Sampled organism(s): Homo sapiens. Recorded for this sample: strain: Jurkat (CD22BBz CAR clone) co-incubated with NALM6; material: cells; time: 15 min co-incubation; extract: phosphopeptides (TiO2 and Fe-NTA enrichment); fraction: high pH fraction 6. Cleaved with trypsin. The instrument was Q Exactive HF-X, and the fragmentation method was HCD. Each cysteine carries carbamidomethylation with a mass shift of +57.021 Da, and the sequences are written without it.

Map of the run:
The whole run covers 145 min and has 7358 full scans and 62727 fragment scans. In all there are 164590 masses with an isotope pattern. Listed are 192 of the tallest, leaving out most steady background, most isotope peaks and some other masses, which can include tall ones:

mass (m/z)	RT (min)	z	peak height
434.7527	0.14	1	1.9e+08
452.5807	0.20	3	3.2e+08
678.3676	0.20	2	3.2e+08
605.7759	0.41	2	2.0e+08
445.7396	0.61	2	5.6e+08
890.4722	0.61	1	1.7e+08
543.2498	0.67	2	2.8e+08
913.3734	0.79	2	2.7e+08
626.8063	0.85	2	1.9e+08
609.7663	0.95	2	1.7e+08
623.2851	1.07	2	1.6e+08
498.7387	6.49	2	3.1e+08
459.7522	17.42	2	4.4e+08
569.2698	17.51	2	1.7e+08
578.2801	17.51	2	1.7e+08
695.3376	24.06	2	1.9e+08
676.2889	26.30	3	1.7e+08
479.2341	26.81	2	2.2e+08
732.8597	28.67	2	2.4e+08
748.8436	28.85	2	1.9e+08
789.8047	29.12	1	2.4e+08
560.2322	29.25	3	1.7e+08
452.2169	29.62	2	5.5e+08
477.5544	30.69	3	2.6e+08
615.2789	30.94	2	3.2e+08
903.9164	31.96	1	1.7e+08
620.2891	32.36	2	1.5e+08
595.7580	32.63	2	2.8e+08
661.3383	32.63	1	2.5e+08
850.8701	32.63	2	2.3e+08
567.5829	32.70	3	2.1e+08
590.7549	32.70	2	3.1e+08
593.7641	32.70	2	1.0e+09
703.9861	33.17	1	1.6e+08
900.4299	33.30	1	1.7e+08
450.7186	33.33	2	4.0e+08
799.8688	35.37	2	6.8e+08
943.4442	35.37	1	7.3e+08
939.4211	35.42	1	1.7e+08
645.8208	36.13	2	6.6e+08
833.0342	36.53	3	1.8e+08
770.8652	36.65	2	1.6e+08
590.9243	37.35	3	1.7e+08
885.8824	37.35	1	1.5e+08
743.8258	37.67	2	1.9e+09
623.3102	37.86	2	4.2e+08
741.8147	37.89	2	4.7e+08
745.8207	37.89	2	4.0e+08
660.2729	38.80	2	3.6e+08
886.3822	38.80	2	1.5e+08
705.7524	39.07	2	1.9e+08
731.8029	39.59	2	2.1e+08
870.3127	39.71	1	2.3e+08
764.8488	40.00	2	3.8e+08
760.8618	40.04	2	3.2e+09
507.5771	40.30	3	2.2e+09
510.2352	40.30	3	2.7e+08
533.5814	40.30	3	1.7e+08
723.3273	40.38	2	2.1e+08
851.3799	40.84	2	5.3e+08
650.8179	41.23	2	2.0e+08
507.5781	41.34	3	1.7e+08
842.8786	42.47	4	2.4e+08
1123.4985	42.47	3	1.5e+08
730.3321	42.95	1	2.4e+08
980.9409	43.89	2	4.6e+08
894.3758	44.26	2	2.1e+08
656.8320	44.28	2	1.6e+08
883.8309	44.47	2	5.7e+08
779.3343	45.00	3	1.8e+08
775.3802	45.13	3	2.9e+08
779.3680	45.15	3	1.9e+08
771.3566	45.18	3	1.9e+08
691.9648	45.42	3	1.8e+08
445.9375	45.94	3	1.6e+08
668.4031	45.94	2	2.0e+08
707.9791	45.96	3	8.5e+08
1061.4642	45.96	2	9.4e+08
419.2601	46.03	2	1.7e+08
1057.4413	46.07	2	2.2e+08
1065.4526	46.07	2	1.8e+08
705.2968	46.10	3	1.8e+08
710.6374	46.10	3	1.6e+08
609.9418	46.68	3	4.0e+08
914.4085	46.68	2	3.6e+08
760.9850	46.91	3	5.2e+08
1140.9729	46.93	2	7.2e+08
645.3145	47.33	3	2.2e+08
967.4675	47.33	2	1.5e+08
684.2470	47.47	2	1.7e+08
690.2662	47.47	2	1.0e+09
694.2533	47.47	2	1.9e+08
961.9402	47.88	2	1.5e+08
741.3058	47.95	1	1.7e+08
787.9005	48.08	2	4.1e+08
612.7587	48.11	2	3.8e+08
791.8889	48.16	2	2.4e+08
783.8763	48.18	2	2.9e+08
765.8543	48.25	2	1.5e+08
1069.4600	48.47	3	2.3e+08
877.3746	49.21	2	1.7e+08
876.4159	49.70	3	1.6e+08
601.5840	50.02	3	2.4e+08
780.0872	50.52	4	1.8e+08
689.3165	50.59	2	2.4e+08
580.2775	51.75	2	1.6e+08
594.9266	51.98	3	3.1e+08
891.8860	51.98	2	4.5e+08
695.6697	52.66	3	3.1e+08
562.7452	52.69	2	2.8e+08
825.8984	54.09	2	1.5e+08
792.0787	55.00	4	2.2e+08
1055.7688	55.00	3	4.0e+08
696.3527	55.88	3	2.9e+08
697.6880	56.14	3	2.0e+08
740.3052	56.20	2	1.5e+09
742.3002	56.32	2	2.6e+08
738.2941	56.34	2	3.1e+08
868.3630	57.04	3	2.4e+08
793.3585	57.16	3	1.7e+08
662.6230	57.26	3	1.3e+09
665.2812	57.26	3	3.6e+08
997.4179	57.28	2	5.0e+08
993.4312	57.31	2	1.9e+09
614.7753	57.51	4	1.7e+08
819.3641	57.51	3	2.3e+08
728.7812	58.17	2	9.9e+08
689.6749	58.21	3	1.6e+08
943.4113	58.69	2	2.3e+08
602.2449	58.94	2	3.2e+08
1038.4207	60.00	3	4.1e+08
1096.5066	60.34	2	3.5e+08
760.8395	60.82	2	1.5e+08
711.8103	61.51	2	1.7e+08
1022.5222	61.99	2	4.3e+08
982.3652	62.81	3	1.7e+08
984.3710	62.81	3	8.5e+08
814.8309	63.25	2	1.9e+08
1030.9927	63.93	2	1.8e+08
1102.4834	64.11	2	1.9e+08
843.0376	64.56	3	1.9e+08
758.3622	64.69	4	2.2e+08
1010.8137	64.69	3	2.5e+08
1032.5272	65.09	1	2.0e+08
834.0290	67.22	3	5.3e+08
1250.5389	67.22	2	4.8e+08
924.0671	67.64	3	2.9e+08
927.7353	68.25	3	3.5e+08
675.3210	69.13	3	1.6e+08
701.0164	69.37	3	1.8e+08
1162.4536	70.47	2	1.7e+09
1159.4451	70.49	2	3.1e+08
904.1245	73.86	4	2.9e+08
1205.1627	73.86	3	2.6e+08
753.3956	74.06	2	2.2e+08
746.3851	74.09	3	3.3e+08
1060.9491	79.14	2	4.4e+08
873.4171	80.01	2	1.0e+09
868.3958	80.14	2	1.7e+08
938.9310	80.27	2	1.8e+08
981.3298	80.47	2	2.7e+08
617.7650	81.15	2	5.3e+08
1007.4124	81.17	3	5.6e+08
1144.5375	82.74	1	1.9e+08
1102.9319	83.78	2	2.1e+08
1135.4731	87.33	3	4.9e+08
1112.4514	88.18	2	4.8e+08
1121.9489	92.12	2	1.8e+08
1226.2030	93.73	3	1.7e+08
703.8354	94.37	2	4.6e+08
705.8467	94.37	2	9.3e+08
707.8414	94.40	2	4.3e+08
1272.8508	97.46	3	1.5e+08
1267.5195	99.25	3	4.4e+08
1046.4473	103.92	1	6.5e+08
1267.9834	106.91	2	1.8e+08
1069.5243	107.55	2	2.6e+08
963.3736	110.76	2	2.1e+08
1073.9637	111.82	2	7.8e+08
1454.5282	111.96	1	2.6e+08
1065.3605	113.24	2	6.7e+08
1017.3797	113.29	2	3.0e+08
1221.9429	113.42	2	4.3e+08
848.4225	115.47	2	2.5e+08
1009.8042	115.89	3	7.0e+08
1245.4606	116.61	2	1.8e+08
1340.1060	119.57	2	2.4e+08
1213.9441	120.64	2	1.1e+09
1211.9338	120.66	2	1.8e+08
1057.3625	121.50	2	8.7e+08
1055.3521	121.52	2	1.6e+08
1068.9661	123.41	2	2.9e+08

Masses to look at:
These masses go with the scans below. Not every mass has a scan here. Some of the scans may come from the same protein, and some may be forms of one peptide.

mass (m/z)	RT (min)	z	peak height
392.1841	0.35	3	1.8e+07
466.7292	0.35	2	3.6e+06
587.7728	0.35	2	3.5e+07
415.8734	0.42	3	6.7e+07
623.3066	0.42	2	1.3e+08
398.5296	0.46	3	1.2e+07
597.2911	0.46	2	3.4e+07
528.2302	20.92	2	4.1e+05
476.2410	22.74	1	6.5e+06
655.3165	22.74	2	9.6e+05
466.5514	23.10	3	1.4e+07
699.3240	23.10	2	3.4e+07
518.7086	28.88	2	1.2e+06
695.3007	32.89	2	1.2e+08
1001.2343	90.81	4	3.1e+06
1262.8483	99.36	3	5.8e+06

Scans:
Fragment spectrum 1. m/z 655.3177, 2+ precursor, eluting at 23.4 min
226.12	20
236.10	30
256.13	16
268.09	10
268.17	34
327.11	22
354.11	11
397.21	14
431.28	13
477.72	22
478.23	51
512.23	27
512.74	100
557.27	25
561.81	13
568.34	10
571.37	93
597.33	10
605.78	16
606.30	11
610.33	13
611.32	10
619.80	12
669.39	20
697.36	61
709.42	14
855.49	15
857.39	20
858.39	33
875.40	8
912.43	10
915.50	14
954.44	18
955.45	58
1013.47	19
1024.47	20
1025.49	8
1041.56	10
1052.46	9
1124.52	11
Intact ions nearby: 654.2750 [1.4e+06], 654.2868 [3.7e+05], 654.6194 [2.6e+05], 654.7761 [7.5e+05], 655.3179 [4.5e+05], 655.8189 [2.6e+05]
Interpreted peaks: 571.37 y5 | 912.43 y8 +SSS[+79.9663] | 1013.47 y9 +T | 619.80 y11++ +PQ | 915.50 y9-H3PO4 | 1124.52 y10-NH3
Putative peptide: APQTSSS[+79.9663]PPPVR[+6.0201]
Estimated probability: 0.40
Next best: APQTS[+79.9663]SSPPPVR[+6.0201] (prob. 0.20); APQTSS[+79.9663]SPPPVR[+6.0201] (prob. 0.20)
Too few site-determining ions to place the modification firmly.
Source protein: Serine/arginine repetitive matrix protein 1 (SRRM1, Q8IYB3), if the peptide is right

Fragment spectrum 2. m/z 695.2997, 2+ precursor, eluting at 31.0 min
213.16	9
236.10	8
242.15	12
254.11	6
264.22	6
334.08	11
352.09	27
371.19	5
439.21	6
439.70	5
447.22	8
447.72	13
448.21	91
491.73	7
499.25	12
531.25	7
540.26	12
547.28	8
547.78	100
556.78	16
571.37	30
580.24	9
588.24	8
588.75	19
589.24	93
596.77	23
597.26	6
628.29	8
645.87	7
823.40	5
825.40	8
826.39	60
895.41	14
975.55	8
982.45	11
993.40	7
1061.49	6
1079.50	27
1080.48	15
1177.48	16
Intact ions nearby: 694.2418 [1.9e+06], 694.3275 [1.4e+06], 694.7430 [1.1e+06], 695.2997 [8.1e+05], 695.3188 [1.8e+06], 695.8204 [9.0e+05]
Interpreted peaks: 571.37 y5 | 825.40 y7 +SS[+79.9663] | 447.72 y8-H3PO4++
Putative peptide: APQTS[+79.9663]SS[+79.9663]PPPVR[+6.0201]
Estimated probability: 0.30
Next best: APQT[+79.9663]SSS[+79.9663]PPPVR[+6.0201] (prob. 0.20); APQTS[+79.9663]S[+79.9663]SPPPVR[+6.0201] (prob. 0.15)
Too few site-determining ions to place the modification firmly.
Source protein: Serine/arginine repetitive matrix protein 1 (SRRM1, Q8IYB3), if the peptide is right

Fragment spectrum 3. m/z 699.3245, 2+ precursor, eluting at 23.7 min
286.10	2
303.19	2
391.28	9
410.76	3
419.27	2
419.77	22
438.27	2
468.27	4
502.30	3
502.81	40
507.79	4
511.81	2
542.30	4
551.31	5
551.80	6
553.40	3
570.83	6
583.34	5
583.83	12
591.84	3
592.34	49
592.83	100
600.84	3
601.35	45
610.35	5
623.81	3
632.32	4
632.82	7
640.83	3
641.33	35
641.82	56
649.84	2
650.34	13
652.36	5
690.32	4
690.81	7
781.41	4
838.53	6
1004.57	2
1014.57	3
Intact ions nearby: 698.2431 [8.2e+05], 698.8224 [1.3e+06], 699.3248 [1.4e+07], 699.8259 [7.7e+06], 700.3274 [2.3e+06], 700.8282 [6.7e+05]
Interpreted peaks: 391.28 y3 +PIR[+6.0201] | 553.40 y4 +R[+6.0201] | 838.53 y7 +PST | 419.77 y7++ | 551.80 y9++ +PS[+79.9663] | 410.76 y7-H2O++ | 502.81 y9-H3PO4++ | 650.34 p-H3PO4++ | 690.32 p-H2O++ | 690.81 p-NH3++
Putative peptide: QS[+79.9663]PS[+79.9663]PSTR[+6.0201]PIR[+6.0201]
Estimated probability: 0.65
Source protein: Serine/arginine repetitive matrix protein 1 (SRRM1, Q8IYB3), if the peptide is right

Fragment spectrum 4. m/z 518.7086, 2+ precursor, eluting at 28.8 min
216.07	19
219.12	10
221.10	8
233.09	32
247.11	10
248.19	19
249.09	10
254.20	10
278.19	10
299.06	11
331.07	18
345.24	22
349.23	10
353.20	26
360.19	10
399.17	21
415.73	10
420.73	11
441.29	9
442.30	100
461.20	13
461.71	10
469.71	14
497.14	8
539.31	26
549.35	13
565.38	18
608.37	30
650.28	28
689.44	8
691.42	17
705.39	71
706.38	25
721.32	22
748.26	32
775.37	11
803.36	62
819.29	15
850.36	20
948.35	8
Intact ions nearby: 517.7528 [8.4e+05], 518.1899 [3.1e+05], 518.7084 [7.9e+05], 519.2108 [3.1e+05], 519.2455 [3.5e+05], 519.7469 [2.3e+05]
Interpreted peaks: 248.19 y2 +PK[+4.0251] | 345.24 y3 +P | 442.30 y4 +P | 331.07 b2 +YS[+79.9663] | 608.37 y6-H3PO4 | 775.37 y7-H3PO4 | 233.09 b2-H3PO4 | 497.14 b4-H3PO4 | 469.71 p-H3PO4++
Putative peptide: YS[+79.9663]PS[+79.9663]PPPK[+4.0251]
Estimated probability: 0.99
Source protein: Serine/arginine repetitive matrix protein 1 (SRRM1, Q8IYB3)

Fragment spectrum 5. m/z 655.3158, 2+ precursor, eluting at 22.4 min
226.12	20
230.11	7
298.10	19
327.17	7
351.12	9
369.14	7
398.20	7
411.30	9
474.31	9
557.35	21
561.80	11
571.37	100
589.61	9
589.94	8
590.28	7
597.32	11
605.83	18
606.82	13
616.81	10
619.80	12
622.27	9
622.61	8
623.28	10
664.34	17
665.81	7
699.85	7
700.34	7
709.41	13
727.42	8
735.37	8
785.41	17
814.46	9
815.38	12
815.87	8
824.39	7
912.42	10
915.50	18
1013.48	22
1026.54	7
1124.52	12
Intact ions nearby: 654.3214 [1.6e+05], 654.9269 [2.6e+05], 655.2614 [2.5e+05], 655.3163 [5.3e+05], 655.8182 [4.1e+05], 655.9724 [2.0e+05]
Interpreted peaks: 474.31 y4 | 571.37 y5 +P | 912.42 y8 +SSS[+79.9663] | 1013.48 y9 +T | 619.80 y11++ +PQ | 398.20 b4 | 727.42 y7-H3PO4 | 814.46 y8-H3PO4 | 915.50 y9-H3PO4 | 1124.52 y10-NH3 | 327.17 internal PQT
Putative peptide: APQTSSS[+79.9663]PPPVR[+6.0201]
Estimated probability: 0.70
Next best: APQTSS[+79.9663]SPPPVR[+6.0201] (prob. 0.25); APQTS[+79.9663]SSPPPVR[+6.0201] (prob. 0.05)
Too few site-determining ions to place the modification firmly.
Source protein: Serine/arginine repetitive matrix protein 1 (SRRM1, Q8IYB3)

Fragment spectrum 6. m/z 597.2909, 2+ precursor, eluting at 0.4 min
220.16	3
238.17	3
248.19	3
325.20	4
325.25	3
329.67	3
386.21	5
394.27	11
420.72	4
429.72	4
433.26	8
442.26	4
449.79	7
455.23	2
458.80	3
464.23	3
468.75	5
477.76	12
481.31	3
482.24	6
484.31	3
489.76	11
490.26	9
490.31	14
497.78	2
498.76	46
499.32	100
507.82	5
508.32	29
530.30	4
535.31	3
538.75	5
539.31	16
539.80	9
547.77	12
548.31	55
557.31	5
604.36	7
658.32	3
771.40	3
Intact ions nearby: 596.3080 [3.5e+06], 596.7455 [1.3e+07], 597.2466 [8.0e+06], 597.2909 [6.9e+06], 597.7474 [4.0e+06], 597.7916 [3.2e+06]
Interpreted peaks: 238.17 y2 +SK[+4.0251] | 325.20 y3 +S | 325.25 b2 +R[+6.0201]R[+6.0201] | 220.16 y2-H2O | 604.36 y6-H3PO4 | 394.27 b3-H3PO4 | 658.32 b5-H3PO4 | 329.67 b5-H3PO4++ | 771.40 b6-H3PO4 | 386.21 b6-H3PO4++ | 429.72 b7-H3PO4++ | 548.31 p-H3PO4++
Putative peptide: R[+6.0201]R[+6.0201]S[+79.9663]PS[+79.9663]LSSK[+4.0251]
Estimated probability: 0.90
Source protein: Serine/arginine repetitive matrix protein 1 (SRRM1, Q8IYB3)

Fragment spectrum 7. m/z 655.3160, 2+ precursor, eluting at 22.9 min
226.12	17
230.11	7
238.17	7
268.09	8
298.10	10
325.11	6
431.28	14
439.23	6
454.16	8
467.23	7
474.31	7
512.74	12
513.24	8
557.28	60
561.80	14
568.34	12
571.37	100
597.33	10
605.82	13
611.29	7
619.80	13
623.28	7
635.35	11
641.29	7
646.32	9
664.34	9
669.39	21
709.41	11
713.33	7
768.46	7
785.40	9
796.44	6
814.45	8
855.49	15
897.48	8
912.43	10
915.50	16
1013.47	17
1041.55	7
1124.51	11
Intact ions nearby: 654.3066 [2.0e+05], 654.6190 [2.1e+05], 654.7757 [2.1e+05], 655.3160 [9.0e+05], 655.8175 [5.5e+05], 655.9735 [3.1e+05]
Interpreted peaks: 474.31 y4 | 571.37 y5 +P | 912.43 y8 +SSS[+79.9663] | 1013.47 y9 +T | 619.80 y11++ +PQ | 814.45 y8-H3PO4 | 915.50 y9-H3PO4 | 1124.51 y10-NH3 | 611.29 y11-NH3++ | 467.23 b5-H2O | 641.29 b7-H3PO4 | 646.32 p-H2O++
Putative peptide: APQTSSS[+79.9663]PPPVR[+6.0201]
Estimated probability: 0.40
Next best: APQTS[+79.9663]SSPPPVR[+6.0201] (prob. 0.30); APQTSS[+79.9663]SPPPVR[+6.0201] (prob. 0.15)
Too few site-determining ions to place the modification firmly.
Source protein: Serine/arginine repetitive matrix protein 1 (SRRM1, Q8IYB3)

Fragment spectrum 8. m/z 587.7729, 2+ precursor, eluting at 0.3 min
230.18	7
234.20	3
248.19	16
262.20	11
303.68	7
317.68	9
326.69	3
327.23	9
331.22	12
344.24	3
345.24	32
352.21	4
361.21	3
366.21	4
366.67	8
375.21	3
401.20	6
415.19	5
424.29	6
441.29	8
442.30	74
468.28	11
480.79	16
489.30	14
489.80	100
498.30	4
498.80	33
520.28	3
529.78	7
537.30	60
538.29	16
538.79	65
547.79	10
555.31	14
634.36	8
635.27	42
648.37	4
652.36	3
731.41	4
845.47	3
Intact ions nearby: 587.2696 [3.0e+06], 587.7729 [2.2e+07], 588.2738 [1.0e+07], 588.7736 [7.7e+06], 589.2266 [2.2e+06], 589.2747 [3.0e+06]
Interpreted peaks: 248.19 y2 +PK[+4.0251] | 345.24 y3 +P | 442.30 y4 +P | 262.20 b2 +R[+6.0201]V | 230.18 y2-H2O | 327.23 y3-H2O | 424.29 y4-H2O | 648.37 y6-H3PO4 | 331.22 b3-H3PO4 | 468.28 b4-H3PO4 | 635.27 b5-H3PO4 | 366.67 b6-H3PO4++ | 415.19 b7-H3PO4++ | 234.20 a2 | 401.20 a3 | 538.79 p-H3PO4++
Putative peptide: R[+6.0201]VS[+79.9663]HS[+79.9663]PPPK[+4.0251]
Estimated probability: 0.99
Source protein: Serine/arginine repetitive matrix protein 1 (SRRM1, Q8IYB3)

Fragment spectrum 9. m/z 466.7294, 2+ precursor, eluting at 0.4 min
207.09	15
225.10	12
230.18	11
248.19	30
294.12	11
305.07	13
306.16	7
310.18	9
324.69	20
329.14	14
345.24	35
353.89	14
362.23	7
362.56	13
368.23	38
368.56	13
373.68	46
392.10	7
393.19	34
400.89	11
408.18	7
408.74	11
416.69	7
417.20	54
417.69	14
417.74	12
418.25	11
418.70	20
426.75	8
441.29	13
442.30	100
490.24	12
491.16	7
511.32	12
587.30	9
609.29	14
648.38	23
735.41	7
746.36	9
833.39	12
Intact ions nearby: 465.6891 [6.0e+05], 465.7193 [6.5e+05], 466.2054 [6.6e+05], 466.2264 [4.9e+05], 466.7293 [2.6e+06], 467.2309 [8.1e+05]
Against scan 8, this peptide measures about 242.09 Da lighter. Recurring here: that scan's y2, y3 and y4.
Interpreted peaks: 248.19 y2 +PK[+4.0251] | 345.24 y3 +P | 442.30 y4 +P | 609.29 y5 +S[+79.9663] | 746.36 y6 +H | 373.68 y6++ | 833.39 y7 +S | 417.20 y7++ | 491.16 b4 | 230.18 y2-H2O | 511.32 y5-H3PO4 | 648.38 y6-H3PO4 | 324.69 y6-H3PO4++ | 735.41 y7-H3PO4 | 306.16 b3-H2O | 393.19 b4-H3PO4 | 490.24 b5-H3PO4 | 587.30 b6-H3PO4 | 417.74 p-H3PO4++ | 207.09 internal SH-H2O | 225.10 internal SH | 305.07 internal HS[+79.9663] | 392.10 internal SHS[+79.9663]
Putative peptide: VSHS[+79.9663]PPPK[+4.0251]
Estimated probability: 0.99
Source protein: Serine/arginine repetitive matrix protein 1 (SRRM1, Q8IYB3)

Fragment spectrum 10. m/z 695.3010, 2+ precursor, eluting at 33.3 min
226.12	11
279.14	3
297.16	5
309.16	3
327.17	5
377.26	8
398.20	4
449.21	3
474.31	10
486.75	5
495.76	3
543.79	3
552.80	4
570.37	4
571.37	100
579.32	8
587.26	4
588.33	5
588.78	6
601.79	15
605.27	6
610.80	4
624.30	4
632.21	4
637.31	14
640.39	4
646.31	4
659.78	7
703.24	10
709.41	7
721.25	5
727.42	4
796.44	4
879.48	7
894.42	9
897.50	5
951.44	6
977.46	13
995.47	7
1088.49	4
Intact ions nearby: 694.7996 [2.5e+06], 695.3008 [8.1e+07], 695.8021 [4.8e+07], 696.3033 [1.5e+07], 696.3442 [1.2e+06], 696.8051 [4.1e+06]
Interpreted peaks: 377.26 y3 +PVR[+6.0201] | 474.31 y4 +P | 571.37 y5 +P | 659.78 y11++ | 297.16 b3 +APQ | 398.20 b4 +T | 640.39 y6-H3PO4 | 727.42 y7-H3PO4 | 894.42 y8-H3PO4 | 995.47 y9-H3PO4 | 610.80 y11-H3PO4++ | 279.14 b3-H2O | 721.25 b7-H3PO4 | 646.31 p-H3PO4++ | 226.12 internal PQ | 309.16 internal PQT-H2O | 327.17 internal PQT
Putative peptide: APQTS[+79.9663]SS[+79.9663]PPPVR[+6.0201]
Estimated probability: 0.90
Source protein: Serine/arginine repetitive matrix protein 1 (SRRM1, Q8IYB3)

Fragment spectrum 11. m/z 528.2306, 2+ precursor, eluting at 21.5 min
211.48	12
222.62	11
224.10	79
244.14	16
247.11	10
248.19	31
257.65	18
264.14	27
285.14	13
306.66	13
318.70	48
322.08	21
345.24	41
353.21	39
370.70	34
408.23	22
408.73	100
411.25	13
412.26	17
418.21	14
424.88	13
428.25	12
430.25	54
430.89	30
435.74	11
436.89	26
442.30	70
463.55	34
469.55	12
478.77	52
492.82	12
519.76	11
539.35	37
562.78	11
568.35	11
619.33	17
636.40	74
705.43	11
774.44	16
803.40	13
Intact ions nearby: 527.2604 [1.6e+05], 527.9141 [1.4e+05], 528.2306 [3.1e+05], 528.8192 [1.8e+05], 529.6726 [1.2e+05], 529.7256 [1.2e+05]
Interpreted peaks: 248.19 y2 +PK[+4.0251] | 345.24 y3 +P | 442.30 y4 +P | 539.35 y5 +P | 636.40 y6 +P | 318.70 y6++ | 803.40 y7 +S[+79.9663] | 705.43 y7-H3PO4 | 353.21 y7-H3PO4++ | 322.08 b3-H3PO4
Putative peptide: T[+79.9663]AS[+79.9663]PPPPPK[+4.0251]
Estimated probability: 0.99
Source protein: Serine/arginine repetitive matrix protein 1 (SRRM1, Q8IYB3)

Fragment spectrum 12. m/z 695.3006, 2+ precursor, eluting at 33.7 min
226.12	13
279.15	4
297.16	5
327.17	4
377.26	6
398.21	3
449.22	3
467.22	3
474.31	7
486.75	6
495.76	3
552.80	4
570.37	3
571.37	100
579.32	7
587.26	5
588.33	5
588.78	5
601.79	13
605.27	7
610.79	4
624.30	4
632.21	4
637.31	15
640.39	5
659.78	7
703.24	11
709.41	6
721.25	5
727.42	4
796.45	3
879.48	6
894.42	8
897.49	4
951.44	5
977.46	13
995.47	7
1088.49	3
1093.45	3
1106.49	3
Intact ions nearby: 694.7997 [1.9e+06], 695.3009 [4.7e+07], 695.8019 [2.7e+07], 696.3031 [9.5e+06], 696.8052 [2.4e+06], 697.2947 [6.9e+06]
The same precursor as scan 10 and at about the same time. Shared peaks include scan 10's b3, b4, y3, y4, y5 and y11++.
Interpreted peaks: 377.26 y3 +PVR[+6.0201] | 474.31 y4 +P | 571.37 y5 +P | 1093.45 y9 | 659.78 y11++ +PQ | 297.16 b3 +APQ | 398.21 b4 +T | 640.39 y6-H3PO4 | 727.42 y7-H3PO4 | 894.42 y8-H3PO4 | 995.47 y9-H3PO4 | 610.79 y11-H3PO4++ | 279.15 b3-H2O | 467.22 b5-H3PO4 | 721.25 b7-H3PO4 | 226.12 internal PQ | 327.17 internal PQT
Putative peptide: APQTS[+79.9663]SS[+79.9663]PPPVR[+6.0201]
Estimated probability: 0.90
Source protein: Serine/arginine repetitive matrix protein 1 (SRRM1, Q8IYB3)

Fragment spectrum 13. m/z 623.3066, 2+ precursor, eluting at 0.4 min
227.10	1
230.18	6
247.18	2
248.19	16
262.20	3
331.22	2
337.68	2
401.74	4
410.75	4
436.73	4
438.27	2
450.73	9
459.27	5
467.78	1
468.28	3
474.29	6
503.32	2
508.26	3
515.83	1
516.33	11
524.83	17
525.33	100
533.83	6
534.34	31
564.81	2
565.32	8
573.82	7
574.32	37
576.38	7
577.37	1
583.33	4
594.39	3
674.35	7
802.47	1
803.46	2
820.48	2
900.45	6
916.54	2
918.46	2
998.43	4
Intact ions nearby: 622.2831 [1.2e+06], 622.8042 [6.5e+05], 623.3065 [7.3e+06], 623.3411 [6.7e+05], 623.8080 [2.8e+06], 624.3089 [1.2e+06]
Interpreted peaks: 248.19 y2 +PK[+4.0251] | 474.29 y4 +PE | 262.20 b2 +R[+6.0201]V | 998.43 b7 | 230.18 y2-H2O | 331.22 b3-H3PO4 | 674.35 b5-H3PO4 | 337.68 b5-H3PO4++ | 900.45 b7-H3PO4 | 450.73 b7-H3PO4++ | 574.32 p-H3PO4++
Putative peptide: R[+6.0201]VS[+79.9663]R[+6.0201]T[+79.9663]PEPK[+4.0251]
Estimated probability: 0.99
Source protein: Serine/arginine repetitive matrix protein 1 (SRRM1, Q8IYB3)

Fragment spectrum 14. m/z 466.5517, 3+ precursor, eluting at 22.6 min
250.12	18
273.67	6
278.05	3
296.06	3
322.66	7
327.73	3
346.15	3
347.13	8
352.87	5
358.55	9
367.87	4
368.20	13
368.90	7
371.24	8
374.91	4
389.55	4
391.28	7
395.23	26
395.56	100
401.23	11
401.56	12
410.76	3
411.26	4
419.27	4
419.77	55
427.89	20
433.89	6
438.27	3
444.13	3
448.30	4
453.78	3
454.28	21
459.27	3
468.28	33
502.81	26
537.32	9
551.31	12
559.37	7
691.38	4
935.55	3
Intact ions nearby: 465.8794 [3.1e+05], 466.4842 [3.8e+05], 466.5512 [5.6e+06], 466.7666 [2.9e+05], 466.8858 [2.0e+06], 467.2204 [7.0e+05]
Interpreted peaks: 391.28 y3 +PIR[+6.0201] | 327.73 y5++ +TR[+6.0201] | 371.24 y6++ +S | 419.77 y7++ +P | 368.20 y9+++ +PS[+79.9663] | 296.06 b2 +QS[+79.9663] | 410.76 y7-H2O++ | 411.26 y7-NH3++ | 454.28 y8-H3PO4++ | 502.81 y9-H3PO4++ | 278.05 b2-H2O | 433.89 p-H3PO4+++
Putative peptide: QS[+79.9663]PS[+79.9663]PSTR[+6.0201]PIR[+6.0201]
Estimated probability: 0.99
Source protein: Serine/arginine repetitive matrix protein 1 (SRRM1, Q8IYB3)

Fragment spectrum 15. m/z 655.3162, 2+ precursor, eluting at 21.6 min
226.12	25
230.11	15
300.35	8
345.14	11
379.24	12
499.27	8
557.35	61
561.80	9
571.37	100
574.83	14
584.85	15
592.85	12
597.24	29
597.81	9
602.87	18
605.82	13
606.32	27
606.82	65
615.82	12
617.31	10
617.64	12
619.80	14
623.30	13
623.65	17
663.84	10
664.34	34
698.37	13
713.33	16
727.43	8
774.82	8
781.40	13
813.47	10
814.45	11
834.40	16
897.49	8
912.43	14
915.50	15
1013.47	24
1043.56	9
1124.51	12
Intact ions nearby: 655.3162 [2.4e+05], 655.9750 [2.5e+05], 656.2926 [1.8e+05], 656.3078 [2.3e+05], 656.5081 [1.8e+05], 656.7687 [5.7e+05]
Relative to scan 12, the neutral mass is about 79.97 Da lighter. The peaks in common include scan 12's y5. Moved by the same mass, divided by the ion's charge: scan 12's y9 to 1013.47, y11++ to 619.80.
Interpreted peaks: 571.37 y5 | 912.43 y8 +SSS[+79.9663] | 1013.47 y9 +T | 619.80 y11++ +PQ | 727.43 y7-H3PO4 | 814.45 y8-H3PO4 | 915.50 y9-H3PO4 | 1043.56 y10-H3PO4 | 1124.51 y10-NH3 | 606.32 p-H3PO4++
Putative peptide: APQTSSS[+79.9663]PPPVR[+6.0201]
Estimated probability: 0.65
Next best: APQTSS[+79.9663]SPPPVR[+6.0201] (prob. 0.20); APQTS[+79.9663]SSPPPVR[+6.0201] (prob. 0.05)
Too few site-determining ions to place the modification firmly.
Source protein: Serine/arginine repetitive matrix protein 1 (SRRM1, Q8IYB3)

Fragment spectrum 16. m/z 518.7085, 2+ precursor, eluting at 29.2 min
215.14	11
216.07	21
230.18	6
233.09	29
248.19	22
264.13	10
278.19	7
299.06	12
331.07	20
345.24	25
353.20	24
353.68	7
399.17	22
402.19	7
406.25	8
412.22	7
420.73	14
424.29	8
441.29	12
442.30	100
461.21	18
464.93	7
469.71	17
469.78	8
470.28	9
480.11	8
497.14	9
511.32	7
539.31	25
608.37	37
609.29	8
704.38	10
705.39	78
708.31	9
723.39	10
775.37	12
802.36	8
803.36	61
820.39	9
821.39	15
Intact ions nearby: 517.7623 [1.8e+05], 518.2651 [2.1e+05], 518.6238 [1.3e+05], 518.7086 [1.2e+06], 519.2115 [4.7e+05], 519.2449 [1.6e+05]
The same precursor as scan 4 and at about the same time. Shared peaks include that scan's b2, y2, y3 and y4.
Interpreted peaks: 248.19 y2 +PK[+4.0251] | 345.24 y3 +P | 442.30 y4 +P | 609.29 y5 +S[+79.9663] | 353.68 y6++ +P | 331.07 b2 +YS[+79.9663] | 230.18 y2-H2O | 424.29 y4-H2O | 511.32 y5-H3PO4 | 608.37 y6-H3PO4 | 775.37 y7-H3PO4 | 233.09 b2-H3PO4 | 497.14 b4-H3PO4
Putative peptide: YS[+79.9663]PS[+79.9663]PPPK[+4.0251]
Estimated probability: 0.99
Source protein: Serine/arginine repetitive matrix protein 1 (SRRM1, Q8IYB3)

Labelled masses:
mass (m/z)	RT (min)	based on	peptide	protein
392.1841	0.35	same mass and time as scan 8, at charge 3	R[+6.0201]VS[+79.9663]HS[+79.9663]PPPK[+4.0251]	SRRM1
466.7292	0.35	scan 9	VSHS[+79.9663]PPPK[+4.0251]	SRRM1
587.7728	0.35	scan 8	R[+6.0201]VS[+79.9663]HS[+79.9663]PPPK[+4.0251]	SRRM1
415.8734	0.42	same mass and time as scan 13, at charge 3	R[+6.0201]VS[+79.9663]R[+6.0201]T[+79.9663]PEPK[+4.0251]	SRRM1
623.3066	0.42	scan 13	R[+6.0201]VS[+79.9663]R[+6.0201]T[+79.9663]PEPK[+4.0251]	SRRM1
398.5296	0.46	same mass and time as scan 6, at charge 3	R[+6.0201]R[+6.0201]S[+79.9663]PS[+79.9663]LSSK[+4.0251]	SRRM1
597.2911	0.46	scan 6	R[+6.0201]R[+6.0201]S[+79.9663]PS[+79.9663]LSSK[+4.0251]	SRRM1
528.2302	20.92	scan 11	T[+79.9663]AS[+79.9663]PPPPPK[+4.0251]	SRRM1
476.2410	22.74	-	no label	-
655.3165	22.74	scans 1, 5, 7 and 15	APQTSSS[+79.9663]PPPVR[+6.0201] (site uncertain)	SRRM1
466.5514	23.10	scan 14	QS[+79.9663]PS[+79.9663]PSTR[+6.0201]PIR[+6.0201]	SRRM1
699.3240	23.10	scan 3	QS[+79.9663]PS[+79.9663]PSTR[+6.0201]PIR[+6.0201] (uncertain)	SRRM1, if the peptide is right
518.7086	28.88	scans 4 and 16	YS[+79.9663]PS[+79.9663]PPPK[+4.0251]	SRRM1
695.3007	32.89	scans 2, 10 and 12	APQTS[+79.9663]SS[+79.9663]PPPVR[+6.0201]	SRRM1
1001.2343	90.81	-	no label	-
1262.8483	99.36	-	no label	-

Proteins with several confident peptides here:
- Scans 4, 5, 6, 7, 8, 9, 10, 11, 12, 13, 14, 15 and 16: 8 peptides of Serine/arginine repetitive matrix protein 1 (SRRM1, Q8IYB3). These scans cover residues 604-611, 614-622, 634-642, 651-659, 690-701 and 712-731 of its 904 residues. Scans 1, 2 and 3 may belong here too.